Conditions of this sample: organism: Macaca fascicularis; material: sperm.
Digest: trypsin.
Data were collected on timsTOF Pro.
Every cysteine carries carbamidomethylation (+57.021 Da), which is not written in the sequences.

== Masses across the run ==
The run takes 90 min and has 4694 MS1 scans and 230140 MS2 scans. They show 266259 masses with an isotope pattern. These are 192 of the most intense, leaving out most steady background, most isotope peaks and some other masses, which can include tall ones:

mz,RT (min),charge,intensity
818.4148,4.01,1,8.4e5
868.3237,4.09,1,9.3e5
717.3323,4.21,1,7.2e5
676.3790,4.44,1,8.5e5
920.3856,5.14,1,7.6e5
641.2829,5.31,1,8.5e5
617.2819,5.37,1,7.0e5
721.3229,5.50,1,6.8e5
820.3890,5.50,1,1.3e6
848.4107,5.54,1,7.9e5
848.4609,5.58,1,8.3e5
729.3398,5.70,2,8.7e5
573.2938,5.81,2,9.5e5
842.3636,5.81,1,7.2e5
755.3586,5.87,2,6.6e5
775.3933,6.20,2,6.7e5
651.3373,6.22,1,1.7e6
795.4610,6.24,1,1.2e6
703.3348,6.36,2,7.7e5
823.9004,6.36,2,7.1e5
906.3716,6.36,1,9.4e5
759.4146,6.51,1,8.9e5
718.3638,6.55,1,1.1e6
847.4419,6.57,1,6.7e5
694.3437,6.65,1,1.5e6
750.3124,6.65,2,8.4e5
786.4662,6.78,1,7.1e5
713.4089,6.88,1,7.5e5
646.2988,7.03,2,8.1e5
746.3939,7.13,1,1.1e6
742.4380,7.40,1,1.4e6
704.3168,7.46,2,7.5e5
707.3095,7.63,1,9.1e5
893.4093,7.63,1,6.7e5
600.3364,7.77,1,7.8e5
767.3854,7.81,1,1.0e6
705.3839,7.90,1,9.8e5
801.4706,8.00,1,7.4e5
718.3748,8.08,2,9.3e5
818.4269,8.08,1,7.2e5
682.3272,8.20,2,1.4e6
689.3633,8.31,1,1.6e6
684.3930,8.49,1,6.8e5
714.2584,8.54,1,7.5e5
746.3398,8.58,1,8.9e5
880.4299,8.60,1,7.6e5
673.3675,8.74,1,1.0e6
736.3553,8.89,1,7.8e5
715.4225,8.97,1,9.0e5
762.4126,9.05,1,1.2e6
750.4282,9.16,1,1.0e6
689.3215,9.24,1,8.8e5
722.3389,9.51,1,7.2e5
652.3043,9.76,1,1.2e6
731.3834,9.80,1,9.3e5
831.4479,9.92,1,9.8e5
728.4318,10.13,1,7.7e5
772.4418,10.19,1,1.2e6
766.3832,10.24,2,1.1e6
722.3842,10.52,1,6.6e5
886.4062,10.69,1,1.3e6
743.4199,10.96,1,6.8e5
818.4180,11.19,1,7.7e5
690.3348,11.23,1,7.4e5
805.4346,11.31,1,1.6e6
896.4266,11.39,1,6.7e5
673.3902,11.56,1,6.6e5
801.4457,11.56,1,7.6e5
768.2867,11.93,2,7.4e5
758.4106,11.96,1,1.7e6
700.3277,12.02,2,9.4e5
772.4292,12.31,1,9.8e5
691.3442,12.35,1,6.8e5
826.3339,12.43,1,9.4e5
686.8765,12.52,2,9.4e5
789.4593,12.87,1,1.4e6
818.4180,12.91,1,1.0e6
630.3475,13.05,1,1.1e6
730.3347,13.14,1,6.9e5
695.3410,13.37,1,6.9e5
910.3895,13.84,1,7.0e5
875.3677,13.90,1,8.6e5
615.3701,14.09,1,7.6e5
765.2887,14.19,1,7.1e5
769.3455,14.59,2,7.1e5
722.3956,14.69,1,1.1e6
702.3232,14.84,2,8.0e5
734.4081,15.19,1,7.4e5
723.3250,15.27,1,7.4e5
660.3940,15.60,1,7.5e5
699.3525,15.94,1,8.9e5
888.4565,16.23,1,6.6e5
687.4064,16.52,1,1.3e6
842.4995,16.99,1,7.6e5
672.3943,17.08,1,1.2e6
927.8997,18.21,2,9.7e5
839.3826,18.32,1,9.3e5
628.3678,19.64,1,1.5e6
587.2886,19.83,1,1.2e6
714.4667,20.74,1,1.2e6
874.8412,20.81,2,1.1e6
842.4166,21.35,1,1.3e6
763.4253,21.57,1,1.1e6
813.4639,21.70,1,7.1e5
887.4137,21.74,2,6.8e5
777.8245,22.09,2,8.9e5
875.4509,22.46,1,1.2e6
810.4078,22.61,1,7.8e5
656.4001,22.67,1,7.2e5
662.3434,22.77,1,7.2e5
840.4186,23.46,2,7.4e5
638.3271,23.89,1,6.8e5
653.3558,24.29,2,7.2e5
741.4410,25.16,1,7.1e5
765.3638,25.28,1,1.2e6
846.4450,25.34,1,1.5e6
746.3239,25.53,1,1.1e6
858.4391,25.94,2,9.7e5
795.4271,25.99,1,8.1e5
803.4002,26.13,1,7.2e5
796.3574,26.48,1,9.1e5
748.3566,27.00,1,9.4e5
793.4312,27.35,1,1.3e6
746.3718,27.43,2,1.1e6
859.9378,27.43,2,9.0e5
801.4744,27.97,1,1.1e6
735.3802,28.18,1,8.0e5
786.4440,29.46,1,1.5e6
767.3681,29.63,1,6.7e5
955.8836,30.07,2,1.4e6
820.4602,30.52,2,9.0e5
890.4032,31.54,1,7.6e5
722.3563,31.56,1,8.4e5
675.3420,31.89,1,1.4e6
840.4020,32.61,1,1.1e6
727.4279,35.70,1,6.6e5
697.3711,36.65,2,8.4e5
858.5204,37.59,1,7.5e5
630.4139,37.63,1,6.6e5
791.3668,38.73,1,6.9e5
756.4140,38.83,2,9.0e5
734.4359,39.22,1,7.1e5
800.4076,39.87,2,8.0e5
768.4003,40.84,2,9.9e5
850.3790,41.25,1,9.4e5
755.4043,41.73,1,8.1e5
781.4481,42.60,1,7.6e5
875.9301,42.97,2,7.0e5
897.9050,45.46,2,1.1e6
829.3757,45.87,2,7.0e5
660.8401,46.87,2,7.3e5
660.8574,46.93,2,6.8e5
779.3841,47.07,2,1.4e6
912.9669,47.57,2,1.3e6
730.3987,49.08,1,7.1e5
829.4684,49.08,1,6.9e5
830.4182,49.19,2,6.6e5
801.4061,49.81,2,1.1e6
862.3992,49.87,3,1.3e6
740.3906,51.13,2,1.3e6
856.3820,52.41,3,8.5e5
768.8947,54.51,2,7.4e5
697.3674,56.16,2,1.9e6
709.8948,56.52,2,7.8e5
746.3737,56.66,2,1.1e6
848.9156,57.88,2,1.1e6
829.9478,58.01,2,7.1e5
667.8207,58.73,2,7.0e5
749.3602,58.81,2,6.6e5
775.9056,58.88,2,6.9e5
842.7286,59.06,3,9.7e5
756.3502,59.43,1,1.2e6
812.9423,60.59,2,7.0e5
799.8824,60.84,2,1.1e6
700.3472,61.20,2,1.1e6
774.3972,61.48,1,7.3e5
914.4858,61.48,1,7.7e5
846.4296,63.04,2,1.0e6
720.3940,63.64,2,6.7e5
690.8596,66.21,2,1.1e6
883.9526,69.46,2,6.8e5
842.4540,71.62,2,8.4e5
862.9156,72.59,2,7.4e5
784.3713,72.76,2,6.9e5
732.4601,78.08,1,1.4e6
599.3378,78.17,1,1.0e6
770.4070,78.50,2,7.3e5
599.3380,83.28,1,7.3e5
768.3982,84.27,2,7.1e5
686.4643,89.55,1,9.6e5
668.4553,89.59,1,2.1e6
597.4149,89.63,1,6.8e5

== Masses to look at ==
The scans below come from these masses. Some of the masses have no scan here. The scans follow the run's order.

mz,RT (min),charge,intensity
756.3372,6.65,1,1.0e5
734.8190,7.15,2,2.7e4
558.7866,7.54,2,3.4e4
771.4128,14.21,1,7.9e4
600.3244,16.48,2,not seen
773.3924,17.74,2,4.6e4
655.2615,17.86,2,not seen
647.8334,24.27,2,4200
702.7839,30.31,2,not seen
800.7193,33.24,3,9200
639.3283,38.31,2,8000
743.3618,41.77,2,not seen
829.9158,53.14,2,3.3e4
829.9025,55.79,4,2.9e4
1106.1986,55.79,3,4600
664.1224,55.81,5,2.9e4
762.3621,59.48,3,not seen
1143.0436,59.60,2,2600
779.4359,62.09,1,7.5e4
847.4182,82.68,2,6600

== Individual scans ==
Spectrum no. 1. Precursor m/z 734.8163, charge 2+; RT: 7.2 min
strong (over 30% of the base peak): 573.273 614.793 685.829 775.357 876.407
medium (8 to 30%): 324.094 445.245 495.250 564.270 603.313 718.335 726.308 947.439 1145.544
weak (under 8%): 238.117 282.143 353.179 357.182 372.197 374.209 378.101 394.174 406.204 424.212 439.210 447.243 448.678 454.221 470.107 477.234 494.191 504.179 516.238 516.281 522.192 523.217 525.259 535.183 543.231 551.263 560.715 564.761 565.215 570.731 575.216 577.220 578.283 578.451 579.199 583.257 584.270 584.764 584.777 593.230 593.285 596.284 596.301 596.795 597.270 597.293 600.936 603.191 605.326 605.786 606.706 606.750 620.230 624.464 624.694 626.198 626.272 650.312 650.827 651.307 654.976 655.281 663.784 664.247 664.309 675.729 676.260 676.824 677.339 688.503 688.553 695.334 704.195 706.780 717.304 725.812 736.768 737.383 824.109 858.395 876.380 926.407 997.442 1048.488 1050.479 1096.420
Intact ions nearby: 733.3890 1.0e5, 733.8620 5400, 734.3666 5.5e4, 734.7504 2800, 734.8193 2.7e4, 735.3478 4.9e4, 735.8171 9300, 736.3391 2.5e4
Best candidate: AAT[Phospho]PTATGDSAAAQR (0.99)
What each peak is: 374.209 y3 +AQR; 445.245 y4 +A; 516.281 y5 +A; 603.313 y6 +S; 718.335 y7 +D; 775.357 y8 +G; 876.407 y9 +T; 947.439 y10 +A; 1048.488 y11 +T; 1145.544 y12 +P; 573.273 y12++; 663.784 y13++ +T[Phospho]; 324.094 b3 +AAT[Phospho]; 522.192 b5 +PT; 593.230 b6 +A; 357.182 y3-NH3; 858.395 y9-H2O; 516.238 y11-NH3++; 564.270 y12-H2O++; 564.761 y12-NH3++; 614.793 y13-H3PO4++; 650.312 y14-H3PO4++; 424.212 b5-H3PO4; 504.179 b5-H2O; 495.250 b6-H3PO4; 575.216 b6-H2O; 596.301 b7-H3PO4; 676.260 b7-H2O; 926.407 b11-H3PO4; 997.442 b12-H3PO4; 494.191 a5; 685.829 parent-H3PO4++; 725.812 parent-H2O++; 726.308 parent-NH3++; 543.231 PTATGD internal

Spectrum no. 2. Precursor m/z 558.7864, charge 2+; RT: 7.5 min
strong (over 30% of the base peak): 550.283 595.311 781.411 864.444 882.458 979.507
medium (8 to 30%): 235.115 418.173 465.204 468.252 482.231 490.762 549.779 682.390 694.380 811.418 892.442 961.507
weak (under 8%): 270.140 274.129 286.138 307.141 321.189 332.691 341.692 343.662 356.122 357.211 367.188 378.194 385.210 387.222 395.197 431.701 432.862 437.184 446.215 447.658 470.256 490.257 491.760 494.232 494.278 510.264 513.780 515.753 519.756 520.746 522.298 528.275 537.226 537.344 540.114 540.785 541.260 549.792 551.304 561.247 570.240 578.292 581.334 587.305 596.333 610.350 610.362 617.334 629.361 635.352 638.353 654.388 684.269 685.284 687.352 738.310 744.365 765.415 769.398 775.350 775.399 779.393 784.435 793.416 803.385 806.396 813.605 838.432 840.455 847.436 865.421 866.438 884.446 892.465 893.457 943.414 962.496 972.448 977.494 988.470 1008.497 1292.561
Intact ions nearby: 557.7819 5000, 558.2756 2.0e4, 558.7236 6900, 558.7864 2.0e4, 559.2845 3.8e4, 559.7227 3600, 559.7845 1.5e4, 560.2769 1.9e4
Best candidate: HPTSVISGYR (0.99)
What each peak is: 395.197 y3 +GYR; 482.231 y4 +S; 595.311 y5 +I; 694.380 y6 +V; 781.411 y7 +S; 882.458 y8 +T; 979.507 y9 +P; 490.257 y9++; 235.115 b2 +HP; 635.352 b6; 779.393 b8 +SG; 465.204 y4-NH3; 578.292 y5-NH3; 864.444 y8-H2O; 865.421 y8-NH3; 961.507 y9-H2O; 617.334 b6-H2O; 549.779 parent-H2O++; 286.138 PTS internal; 357.211 VISG internal; 387.222 SVIS internal

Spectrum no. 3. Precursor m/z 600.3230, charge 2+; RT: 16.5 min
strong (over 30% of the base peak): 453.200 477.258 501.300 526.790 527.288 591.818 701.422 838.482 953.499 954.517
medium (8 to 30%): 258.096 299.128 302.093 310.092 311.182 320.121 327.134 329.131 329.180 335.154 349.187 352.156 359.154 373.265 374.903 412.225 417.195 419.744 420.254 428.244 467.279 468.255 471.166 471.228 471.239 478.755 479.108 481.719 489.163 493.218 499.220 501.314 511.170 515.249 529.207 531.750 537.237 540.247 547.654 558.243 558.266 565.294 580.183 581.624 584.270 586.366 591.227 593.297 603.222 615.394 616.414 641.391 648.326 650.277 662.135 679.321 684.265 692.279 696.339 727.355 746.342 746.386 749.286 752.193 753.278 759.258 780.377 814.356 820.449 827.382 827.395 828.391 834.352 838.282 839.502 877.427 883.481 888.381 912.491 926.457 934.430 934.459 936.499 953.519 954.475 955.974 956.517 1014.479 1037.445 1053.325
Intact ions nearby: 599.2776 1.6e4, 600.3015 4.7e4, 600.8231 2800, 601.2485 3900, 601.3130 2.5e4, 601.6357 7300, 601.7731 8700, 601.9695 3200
Best candidate: FVDHSLQVVR (0.99)
What each peak is: 501.314 y4; 701.422 y6 +SL; 838.482 y7 +H; 419.744 y7++; 953.499 y8 +D; 477.258 y8++; 526.790 y9++ +V; 499.220 b4; 827.395 b7 +SLQ; 926.457 b8 +V; 468.255 y8-H2O++; 471.228 a4; 329.180 SLQ internal; 352.156 VDH internal; 428.244 SLQV internal; 527.288 y9++ isotope

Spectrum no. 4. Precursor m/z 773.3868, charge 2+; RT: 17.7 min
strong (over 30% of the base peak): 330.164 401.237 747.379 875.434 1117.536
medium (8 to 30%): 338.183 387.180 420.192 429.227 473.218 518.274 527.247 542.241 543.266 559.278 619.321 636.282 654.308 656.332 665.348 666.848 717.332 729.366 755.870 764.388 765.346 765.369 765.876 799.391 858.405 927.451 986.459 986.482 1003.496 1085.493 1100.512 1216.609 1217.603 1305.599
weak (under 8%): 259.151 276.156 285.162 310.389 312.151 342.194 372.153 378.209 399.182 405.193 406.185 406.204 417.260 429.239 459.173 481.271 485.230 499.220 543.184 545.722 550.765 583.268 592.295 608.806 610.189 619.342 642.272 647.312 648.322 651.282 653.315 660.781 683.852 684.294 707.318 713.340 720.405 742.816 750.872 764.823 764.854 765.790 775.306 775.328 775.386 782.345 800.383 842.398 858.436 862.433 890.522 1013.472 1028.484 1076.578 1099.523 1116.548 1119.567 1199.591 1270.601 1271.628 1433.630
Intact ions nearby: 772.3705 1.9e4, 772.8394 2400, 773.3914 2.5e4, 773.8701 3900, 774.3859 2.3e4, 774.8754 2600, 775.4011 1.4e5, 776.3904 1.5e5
Best candidate: TDLVNQQQTLEEK (0.99)
What each peak is: 276.156 y2 +EK; 405.193 y3 +E; 518.274 y4 +L; 619.321 y5 +T; 747.379 y6 +Q; 875.434 y7 +Q; 1003.496 y8 +Q; 1117.536 y9 +N; 559.278 y9++; 1216.609 y10 +V; 608.806 y10++; 665.348 y11++ +L; 330.164 b3 +TDL; 429.239 b4 +V; 543.266 b5 +N; 799.391 b7 +QQ; 927.451 b8 +Q; 1028.484 b9 +T; 1270.601 b11 +LE; 387.180 y3-H2O; 729.366 y6-H2O; 858.436 y7-NH3; 429.227 y7-H2O++; 986.482 y8-NH3; 1099.523 y9-H2O; 1100.512 y9-NH3; 550.765 y9-NH3++; 1199.591 y10-NH3; 656.332 y11-H2O++; 312.151 b3-H2O; 653.315 b6-H2O; 654.308 b6-NH3; 782.345 b7-NH3; 401.237 a4; 764.388 parent-H2O++; 473.218 TLEE internal; 499.220 NQQQ internal

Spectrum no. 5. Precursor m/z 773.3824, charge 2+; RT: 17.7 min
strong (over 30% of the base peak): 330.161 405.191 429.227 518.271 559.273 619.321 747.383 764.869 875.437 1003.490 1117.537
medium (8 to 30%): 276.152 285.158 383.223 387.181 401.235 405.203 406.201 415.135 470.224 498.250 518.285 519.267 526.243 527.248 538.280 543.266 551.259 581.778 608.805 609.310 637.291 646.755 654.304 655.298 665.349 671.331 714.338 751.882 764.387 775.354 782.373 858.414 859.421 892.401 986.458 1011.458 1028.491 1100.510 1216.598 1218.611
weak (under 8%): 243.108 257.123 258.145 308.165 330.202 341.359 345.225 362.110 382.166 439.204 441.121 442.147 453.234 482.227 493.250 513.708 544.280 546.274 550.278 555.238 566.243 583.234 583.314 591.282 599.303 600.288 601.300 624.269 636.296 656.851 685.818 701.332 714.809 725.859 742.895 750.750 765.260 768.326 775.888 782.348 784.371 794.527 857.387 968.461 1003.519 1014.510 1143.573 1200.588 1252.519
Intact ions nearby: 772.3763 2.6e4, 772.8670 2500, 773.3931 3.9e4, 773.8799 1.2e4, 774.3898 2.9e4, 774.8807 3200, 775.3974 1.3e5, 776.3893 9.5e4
Same precursor as scan 4 and at about the same time. The peaks in common include scan 4's y6, y7, y8, y9, y9++, y10, y10++ and y11++.
Best candidate: TDLVNQQQTLEEK (0.99)
What each peak is: 276.152 y2 +EK; 405.191 y3 +E; 518.285 y4 +L; 619.321 y5 +T; 747.383 y6 +Q; 875.437 y7 +Q; 1003.490 y8 +Q; 1117.537 y9 +N; 559.273 y9++; 1216.598 y10 +V; 608.805 y10++; 665.349 y11++ +L; 330.161 b3 +TDL; 429.227 b4 +V; 543.266 b5 +N; 671.331 b6 +Q; 1028.491 b9 +QQT; 258.145 y2-H2O; 387.181 y3-H2O; 858.414 y7-NH3; 986.458 y8-NH3; 493.250 y8-H2O++; 1100.510 y9-NH3; 600.288 y10-NH3++; 714.338 y12-NH3++; 526.243 b5-NH3; 654.304 b6-NH3; 782.373 b7-NH3; 1011.458 b9-NH3; 401.235 a4; 764.387 parent-H2O++; 764.869 parent-NH3++; 243.108 NQ internal; 257.123 QQ internal; 609.310 y10++ isotope; 859.421 y7-NH3 isotope

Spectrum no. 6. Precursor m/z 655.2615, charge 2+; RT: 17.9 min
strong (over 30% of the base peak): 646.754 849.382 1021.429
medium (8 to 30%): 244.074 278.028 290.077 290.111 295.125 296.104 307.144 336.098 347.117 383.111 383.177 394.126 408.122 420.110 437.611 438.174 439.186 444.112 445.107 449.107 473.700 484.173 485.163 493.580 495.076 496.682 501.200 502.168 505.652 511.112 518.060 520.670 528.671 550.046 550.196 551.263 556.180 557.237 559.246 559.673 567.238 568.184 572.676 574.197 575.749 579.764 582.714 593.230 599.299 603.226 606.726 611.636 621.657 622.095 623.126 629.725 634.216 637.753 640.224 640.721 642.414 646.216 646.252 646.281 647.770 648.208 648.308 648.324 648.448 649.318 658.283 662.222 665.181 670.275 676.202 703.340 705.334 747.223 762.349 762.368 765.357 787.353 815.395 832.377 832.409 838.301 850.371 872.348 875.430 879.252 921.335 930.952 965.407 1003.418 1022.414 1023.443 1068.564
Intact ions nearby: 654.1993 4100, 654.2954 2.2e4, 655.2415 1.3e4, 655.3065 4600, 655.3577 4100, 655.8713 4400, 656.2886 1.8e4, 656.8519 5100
Best candidate: CQGDSGGPLMCK (0.99)
What each peak is: 307.144 y2 +CK; 438.174 y3 +M; 551.263 y4 +L; 648.324 y5 +P; 705.334 y6 +G; 762.368 y7 +G; 849.382 y8 +S; 1021.429 y10 +GD; 662.222 b7; 872.348 b9 +PL; 290.111 y2-NH3; 832.377 y8-NH3; 473.700 y9-H2O++; 1003.418 y10-H2O; 444.112 b4-NH3; 634.216 a7; 646.252 parent-H2O++; 646.754 parent-NH3++

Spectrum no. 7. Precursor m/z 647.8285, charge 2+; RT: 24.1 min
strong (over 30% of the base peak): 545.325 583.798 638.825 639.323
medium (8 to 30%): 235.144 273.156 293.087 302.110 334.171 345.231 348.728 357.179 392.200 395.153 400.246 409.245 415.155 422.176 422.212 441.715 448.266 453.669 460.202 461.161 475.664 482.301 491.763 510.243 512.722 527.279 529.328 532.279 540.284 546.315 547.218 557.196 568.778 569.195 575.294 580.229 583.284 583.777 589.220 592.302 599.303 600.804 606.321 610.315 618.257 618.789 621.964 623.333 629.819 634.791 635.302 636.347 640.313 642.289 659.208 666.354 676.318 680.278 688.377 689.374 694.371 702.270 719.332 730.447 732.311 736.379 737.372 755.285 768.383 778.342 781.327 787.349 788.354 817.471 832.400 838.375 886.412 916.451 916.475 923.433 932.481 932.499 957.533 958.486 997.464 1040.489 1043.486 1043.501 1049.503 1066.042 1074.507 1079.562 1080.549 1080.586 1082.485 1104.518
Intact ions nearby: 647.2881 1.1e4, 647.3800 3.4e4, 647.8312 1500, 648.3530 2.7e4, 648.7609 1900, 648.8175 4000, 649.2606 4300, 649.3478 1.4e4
Best candidate: QSFDSGKPLTSK (0.99)
What each peak is: 448.266 y4; 545.325 y5 +P; 730.447 y7 +GK; 817.471 y8 +S; 409.245 y8++; 932.499 y9 +D; 1079.562 y10 +F; 540.284 y10++; 583.798 y11++ +S; 575.294 y11-NH3++; 461.161 b4-NH3; 547.218 b5-H2O; 1043.501 b10-H2O; 638.825 parent-H2O++; 639.323 parent-NH3++; 273.156 SGK internal

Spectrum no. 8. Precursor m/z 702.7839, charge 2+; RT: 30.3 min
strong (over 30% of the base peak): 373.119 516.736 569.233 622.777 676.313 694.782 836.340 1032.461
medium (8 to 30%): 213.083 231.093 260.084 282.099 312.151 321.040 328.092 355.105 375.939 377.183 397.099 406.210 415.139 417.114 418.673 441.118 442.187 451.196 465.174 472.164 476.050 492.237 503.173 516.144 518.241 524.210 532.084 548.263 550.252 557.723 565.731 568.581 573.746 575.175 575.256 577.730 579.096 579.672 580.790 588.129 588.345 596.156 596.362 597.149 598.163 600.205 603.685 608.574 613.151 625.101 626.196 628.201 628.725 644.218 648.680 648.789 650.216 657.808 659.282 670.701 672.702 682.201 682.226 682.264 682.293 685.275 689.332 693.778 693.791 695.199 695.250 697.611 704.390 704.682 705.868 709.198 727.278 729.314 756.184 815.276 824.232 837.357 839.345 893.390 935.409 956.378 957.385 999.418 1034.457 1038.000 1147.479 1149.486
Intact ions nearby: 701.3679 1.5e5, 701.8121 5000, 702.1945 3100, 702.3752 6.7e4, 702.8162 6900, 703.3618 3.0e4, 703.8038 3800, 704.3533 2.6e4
Best candidate: CPDPVCQVCNR (0.99)
What each peak is: 548.263 y4; 676.313 y5 +Q; 836.340 y6 +C; 418.673 y6++; 935.409 y7 +V; 1032.461 y8 +P; 516.736 y8++; 1147.479 y9 +D; 622.777 y10++ +P; 373.119 b3 +CPD; 569.233 b5 +PV; 956.378 b8 +CQV; 659.282 y5-NH3; 565.731 y9-NH3++; 355.105 b3-H2O; 693.791 parent-H2O++; 312.151 DPV internal; 957.385 b8 isotope

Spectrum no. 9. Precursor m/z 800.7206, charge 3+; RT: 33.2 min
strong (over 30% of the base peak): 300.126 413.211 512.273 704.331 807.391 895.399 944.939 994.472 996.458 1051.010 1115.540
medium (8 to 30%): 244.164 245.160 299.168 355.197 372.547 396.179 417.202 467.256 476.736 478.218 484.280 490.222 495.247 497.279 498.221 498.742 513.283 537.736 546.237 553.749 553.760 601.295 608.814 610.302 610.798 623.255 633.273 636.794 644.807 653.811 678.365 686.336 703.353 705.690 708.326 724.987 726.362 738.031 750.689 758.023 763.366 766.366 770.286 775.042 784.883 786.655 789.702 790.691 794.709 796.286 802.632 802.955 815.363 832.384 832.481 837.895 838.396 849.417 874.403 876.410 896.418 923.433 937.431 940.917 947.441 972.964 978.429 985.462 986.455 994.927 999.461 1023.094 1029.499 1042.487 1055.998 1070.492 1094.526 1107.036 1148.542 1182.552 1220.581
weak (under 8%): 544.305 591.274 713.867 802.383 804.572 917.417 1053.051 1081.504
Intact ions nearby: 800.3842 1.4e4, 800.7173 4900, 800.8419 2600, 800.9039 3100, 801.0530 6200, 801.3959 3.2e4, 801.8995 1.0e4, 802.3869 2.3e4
Best candidate: NGQLVVDNHEISVYQCK[Carbamyl]EPK (0.85)
What each peak is: 244.164 y2 +PK; 544.305 y4 +K[Carbamyl]E; 704.331 y5 +C; 832.384 y6 +Q; 498.221 y7++ +Y; 1094.526 y8 +V; 591.274 y9++ +S; 837.895 y13++; 895.399 y14++ +D; 944.939 y15++ +V; 994.472 y16++ +V; 1051.010 y17++ +L; 300.126 b3 +NGQ; 413.211 b4 +L; 512.273 b5 +V; 726.362 b7 +VD; 553.760 b10++ +NHE; 610.302 b11++ +I; 653.811 b12++ +S; 703.353 b13++ +V; 784.883 b14++ +Y; 355.197 y3-H2O; 686.336 y5-H2O; 815.363 y6-NH3; 978.429 y7-NH3; 985.462 y16-H2O++; 1042.487 y17-NH3++; 396.179 b4-NH3; 495.247 b5-NH3; 601.295 b11-H2O++; 644.807 b12-H2O++; 1070.492 b18-NH3++; 794.709 parent-H2O+++; 299.168 GQL internal; 623.255 YQCK[Carbamyl] internal; 610.798 b11++ isotope

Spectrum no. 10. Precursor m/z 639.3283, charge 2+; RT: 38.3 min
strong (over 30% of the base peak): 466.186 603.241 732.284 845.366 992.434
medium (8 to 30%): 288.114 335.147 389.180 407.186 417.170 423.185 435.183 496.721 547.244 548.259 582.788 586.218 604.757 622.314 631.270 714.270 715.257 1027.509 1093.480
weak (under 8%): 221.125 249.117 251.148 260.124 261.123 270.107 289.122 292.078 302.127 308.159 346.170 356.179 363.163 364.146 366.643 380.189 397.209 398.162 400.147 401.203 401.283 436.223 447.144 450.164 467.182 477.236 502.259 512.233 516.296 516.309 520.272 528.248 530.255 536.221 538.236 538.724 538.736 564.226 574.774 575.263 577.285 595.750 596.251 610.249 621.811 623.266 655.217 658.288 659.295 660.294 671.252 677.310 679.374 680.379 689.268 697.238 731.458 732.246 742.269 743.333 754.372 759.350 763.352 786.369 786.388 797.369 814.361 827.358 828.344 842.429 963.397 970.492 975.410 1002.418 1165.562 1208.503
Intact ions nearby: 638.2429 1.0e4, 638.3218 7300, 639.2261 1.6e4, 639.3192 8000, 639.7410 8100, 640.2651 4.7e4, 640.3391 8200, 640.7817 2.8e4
Best candidate: IHGQYYDLLR (0.90)
What each peak is: 401.283 y3 +LLR; 516.309 y4 +D; 679.374 y5 +Y; 842.429 y6 +Y; 970.492 y7 +Q; 1027.509 y8 +G; 582.788 y9++ +H; 251.148 b2 +IH; 436.223 b4 +GQ; 477.236 y7-NH3++

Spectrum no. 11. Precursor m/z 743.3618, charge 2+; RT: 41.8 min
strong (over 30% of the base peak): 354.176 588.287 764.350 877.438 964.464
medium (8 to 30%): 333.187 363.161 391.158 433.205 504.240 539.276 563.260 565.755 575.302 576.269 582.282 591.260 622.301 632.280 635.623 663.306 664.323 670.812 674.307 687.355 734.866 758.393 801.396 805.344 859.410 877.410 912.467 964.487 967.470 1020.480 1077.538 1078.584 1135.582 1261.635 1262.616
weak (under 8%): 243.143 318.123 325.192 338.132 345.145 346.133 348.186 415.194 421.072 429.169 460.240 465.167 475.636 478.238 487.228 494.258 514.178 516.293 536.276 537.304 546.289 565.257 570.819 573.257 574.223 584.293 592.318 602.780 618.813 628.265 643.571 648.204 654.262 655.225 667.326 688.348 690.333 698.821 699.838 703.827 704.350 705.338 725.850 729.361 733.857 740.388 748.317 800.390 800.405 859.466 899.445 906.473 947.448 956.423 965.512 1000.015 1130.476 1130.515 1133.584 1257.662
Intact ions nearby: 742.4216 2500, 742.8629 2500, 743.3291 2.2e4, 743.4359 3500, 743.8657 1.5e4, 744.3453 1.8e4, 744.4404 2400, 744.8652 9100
Best candidate: ASSYLSLTSDQWK (0.99)
What each peak is: 333.187 y2 +WK; 576.269 y4 +DQ; 663.306 y5 +S; 764.350 y6 +T; 877.438 y7 +L; 964.464 y8 +S; 1077.538 y9 +L; 539.276 y9++; 664.323 y11++ +SY; 859.410 y7-H2O; 947.448 y8-NH3; 698.821 y12-H2O++; 391.158 b4-H2O; 504.240 b5-H2O; 591.260 b6-H2O; 704.350 b7-H2O; 338.132 SSY internal

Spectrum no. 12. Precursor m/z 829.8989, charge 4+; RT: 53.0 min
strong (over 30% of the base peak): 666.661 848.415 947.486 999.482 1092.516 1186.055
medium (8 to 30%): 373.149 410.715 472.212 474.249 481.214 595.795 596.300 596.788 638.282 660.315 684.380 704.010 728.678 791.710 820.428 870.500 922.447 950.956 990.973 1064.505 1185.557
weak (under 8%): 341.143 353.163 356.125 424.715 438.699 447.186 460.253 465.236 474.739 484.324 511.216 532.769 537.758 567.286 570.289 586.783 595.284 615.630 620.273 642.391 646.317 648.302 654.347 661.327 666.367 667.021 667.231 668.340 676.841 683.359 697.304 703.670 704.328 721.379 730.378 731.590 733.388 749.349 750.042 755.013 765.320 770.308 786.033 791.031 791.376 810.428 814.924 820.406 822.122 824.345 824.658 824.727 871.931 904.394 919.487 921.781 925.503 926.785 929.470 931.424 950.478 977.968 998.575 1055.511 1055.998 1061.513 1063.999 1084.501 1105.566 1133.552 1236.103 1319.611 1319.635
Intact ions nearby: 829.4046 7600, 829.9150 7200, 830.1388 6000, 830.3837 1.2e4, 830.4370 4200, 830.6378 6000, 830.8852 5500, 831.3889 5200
Best candidate: VDHQTGPIVWGEPGTNGQHAFYQ[Deamidated]LIHQGTK (0.45); else VDHQTGPIVWGEPGTN[Deamidated]GQHAFYQLIHQGTK (0.30); else VDHQTGPIVWGEPGTNGQHAFYQLIHQ[Deamidated]GTK (0.05)
Too few site-determining ions to place the modification firmly.
What each peak is for the first candidate: 570.289 y5; 925.503 y8 +Q[Deamidated]LI; 871.931 y15++; 922.447 y16++ +T; 950.956 y17++ +G; 999.482 y18++ +P; 666.661 y18+++; 1063.999 y19++ +E; 1092.516 y20++ +G; 728.678 y20+++; 1185.557 y21++ +W; 638.282 b6; 848.415 b8 +PI; 424.715 b8++; 947.486 b9 +V; 474.249 b9++; 1133.552 b10 +W; 567.286 b10++; 595.795 b11++ +G; 1319.635 b12 +E; 660.315 b12++; 990.973 y18-NH3++; 1055.511 y19-NH3++; 620.273 b6-H2O; 929.470 b9-H2O; 465.236 b9-H2O++; 586.783 b11-H2O++; 820.428 a8; 919.487 a9; 1105.566 a10; 341.143 GEPG internal; 373.149 WGE internal; 472.212 VWGE internal; 511.216 AFYQ[Deamidated] internal; 596.300 b11++ isotope; 1186.055 y21++ isotope

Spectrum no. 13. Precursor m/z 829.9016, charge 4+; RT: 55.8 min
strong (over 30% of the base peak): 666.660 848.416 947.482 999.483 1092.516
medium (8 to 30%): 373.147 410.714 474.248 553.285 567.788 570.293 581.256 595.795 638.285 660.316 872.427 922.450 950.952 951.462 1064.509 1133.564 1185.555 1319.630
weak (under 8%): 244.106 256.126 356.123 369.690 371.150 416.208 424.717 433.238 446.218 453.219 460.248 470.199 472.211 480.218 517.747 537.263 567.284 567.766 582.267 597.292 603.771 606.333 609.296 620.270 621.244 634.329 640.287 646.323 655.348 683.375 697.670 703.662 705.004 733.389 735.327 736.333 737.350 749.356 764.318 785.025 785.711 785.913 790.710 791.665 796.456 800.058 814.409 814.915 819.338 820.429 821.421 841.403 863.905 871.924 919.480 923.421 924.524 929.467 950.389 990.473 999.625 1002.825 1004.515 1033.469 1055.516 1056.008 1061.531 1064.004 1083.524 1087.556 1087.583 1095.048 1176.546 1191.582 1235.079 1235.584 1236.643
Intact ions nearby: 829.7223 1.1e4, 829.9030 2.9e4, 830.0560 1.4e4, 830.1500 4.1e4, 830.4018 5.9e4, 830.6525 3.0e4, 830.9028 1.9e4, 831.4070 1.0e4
Best candidate: VDHQTGPIVWGEPGTN[Deamidated]GQHAFYQLIHQGTK (0.90)
What each peak is: 433.238 y4; 570.293 y5 +H; 683.375 y6 +I; 796.456 y7 +L; 924.524 y8 +Q; 1087.583 y9 +Y; 785.913 y13++; 814.409 y14++ +G; 871.924 y15++ +N[Deamidated]; 922.450 y16++ +T; 950.952 y17++ +G; 999.483 y18++ +P; 666.660 y18+++; 1064.004 y19++ +E; 1092.516 y20++ +G; 1185.555 y21++ +W; 790.710 y21+++; 1235.079 y22++ +V; 480.218 b4; 581.256 b5 +T; 638.285 b6 +G; 735.327 b7 +P; 848.416 b8 +I; 424.717 b8++; 947.482 b9 +V; 474.248 b9++; 1133.564 b10 +W; 567.284 b10++; 595.795 b11++ +G; 1319.630 b12 +E; 660.316 b12++; 737.350 b14++ +PG; 416.208 y4-NH3; 990.473 y18-H2O++; 1083.524 y20-H2O++; 1176.546 y21-H2O++; 620.270 b6-H2O; 621.244 b6-NH3; 929.467 b9-H2O; 1033.469 b20-NH3++; 244.106 WG internal; 256.126 TGP internal; 371.150 PGTN[Deamidated] internal; 373.147 WGE internal; 470.199 WGEP internal; 472.211 VWGE internal; 872.427 y15++ isotope; 951.462 y17++ isotope; 1064.509 y19++ isotope; 1235.584 y22++ isotope

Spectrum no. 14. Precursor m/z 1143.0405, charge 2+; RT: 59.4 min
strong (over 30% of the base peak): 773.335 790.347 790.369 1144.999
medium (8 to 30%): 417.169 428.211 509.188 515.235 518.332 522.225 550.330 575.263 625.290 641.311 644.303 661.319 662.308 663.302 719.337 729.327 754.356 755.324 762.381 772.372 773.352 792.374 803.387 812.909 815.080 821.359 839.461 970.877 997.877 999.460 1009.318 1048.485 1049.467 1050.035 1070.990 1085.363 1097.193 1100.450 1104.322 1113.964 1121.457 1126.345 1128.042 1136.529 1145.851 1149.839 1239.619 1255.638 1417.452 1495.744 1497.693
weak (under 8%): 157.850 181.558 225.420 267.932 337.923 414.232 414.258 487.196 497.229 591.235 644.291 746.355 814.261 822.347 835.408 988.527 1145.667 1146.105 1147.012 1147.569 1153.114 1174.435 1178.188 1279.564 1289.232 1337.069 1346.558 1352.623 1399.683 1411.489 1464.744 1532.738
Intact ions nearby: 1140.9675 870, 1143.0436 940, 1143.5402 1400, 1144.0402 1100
Best candidate: LNEASFQPPPGVNICDVNWK (0.90)
What each peak is: 661.319 y5; 821.359 y6 +C; 1048.485 y8 +NI; 1147.569 y9 +V; 1495.744 y13; 428.211 b4; 662.308 b6 +SF; 790.369 b7 +Q; 1464.744 b14; 803.387 y14-H2O++; 497.229 b5-H2O; 644.303 b6-H2O; 772.372 b7-H2O; 773.352 b7-NH3

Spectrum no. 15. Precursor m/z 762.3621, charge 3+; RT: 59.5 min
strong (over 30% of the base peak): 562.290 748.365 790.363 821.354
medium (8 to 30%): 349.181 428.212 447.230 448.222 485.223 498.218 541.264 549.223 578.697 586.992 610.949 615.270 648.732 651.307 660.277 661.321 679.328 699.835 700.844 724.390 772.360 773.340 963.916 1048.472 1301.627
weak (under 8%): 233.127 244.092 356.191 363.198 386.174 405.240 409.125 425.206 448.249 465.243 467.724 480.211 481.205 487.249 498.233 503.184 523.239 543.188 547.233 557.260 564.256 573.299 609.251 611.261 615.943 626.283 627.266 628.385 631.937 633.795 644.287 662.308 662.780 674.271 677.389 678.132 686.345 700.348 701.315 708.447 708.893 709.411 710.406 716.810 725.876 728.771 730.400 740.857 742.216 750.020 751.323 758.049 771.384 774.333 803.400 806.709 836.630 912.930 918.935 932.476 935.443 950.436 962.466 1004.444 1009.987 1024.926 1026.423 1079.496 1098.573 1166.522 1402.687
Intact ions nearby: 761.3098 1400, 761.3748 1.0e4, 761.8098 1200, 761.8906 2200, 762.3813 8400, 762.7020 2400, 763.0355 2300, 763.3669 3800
Same neutral mass as scan 14, at another charge and at about the same time. The peaks in common include that scan's b4, b6, b7, y5, y6 and y8.
Best candidate: LNEASFQPPPGVNICDVNWK (0.99)
What each peak is: 447.230 y3 +NWK; 661.321 y5 +DV; 821.354 y6 +C; 467.724 y7++ +I; 1048.472 y8 +N; 1301.627 y11 +PGV; 651.307 y11++; 699.835 y12++ +P; 748.365 y13++ +P; 428.212 b4; 662.308 b6 +SF; 790.363 b7 +Q; 803.400 y14-H2O++; 498.218 b5-NH3; 644.287 b6-H2O; 772.360 b7-H2O; 773.340 b7-NH3; 349.181 PPPG internal; 448.249 PPPGV internal; 465.243 PPGVN internal; 503.184 NICD internal; 562.290 PPPGVN internal

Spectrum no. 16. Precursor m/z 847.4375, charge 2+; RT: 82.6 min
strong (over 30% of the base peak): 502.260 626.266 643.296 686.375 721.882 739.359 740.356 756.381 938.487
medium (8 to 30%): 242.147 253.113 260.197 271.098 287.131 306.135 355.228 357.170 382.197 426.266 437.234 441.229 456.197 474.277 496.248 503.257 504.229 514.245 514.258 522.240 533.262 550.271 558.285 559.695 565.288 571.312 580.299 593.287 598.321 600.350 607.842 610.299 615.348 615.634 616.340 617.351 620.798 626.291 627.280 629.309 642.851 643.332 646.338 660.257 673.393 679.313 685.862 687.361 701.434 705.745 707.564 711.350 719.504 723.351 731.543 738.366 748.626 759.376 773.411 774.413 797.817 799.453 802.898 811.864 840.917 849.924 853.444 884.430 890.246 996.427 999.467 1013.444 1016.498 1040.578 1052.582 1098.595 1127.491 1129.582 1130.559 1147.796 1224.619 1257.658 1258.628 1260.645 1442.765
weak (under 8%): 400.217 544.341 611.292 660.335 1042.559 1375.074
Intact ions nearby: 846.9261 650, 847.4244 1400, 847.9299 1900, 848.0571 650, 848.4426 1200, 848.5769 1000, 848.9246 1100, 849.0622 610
Best candidate: SAQLNELPYLQIASF (0.99)
What each peak is: 253.113 y2 +SF; 437.234 y4 +IA; 565.288 y5 +Q; 938.487 y8 +PYL; 287.131 b3 +SAQ; 400.217 b4 +L; 514.258 b5 +N; 643.296 b6 +E; 756.381 b7 +L; 853.444 b8 +P; 1016.498 b9 +Y; 1129.582 b10 +L; 1257.658 b11 +Q; 496.248 b5-H2O; 626.266 b6-NH3; 738.366 b7-H2O; 739.359 b7-NH3; 999.467 b9-NH3; 355.228 LQI internal; 426.266 LQIA internal; 502.260 PYLQ internal; 615.348 PYLQI internal

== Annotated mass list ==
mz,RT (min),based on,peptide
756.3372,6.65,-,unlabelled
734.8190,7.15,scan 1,AAT[Phospho]PTATGDSAAAQR
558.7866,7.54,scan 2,HPTSVISGYR
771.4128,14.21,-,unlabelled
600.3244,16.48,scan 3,FVDHSLQVVR
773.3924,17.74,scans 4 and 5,TDLVNQQQTLEEK
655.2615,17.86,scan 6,CQGDSGGPLMCK
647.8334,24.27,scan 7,QSFDSGKPLTSK
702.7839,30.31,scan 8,CPDPVCQVCNR
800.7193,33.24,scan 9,NGQLVVDNHEISVYQCK[Carbamyl]EPK
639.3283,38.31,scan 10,IHGQYYDLLR
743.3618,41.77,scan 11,ASSYLSLTSDQWK
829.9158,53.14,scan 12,VDHQTGPIVWGEPGTNGQHAFYQ[Deamidated]LIHQGTK (site uncertain)
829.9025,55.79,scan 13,VDHQTGPIVWGEPGTN[Deamidated]GQHAFYQLIHQGTK
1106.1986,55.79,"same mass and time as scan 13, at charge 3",VDHQTGPIVWGEPGTN[Deamidated]GQHAFYQLIHQGTK
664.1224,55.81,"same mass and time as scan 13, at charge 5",VDHQTGPIVWGEPGTN[Deamidated]GQHAFYQLIHQGTK
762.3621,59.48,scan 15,LNEASFQPPPGVNICDVNWK
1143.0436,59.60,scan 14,LNEASFQPPPGVNICDVNWK
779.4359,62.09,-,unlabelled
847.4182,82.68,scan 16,SAQLNELPYLQIASF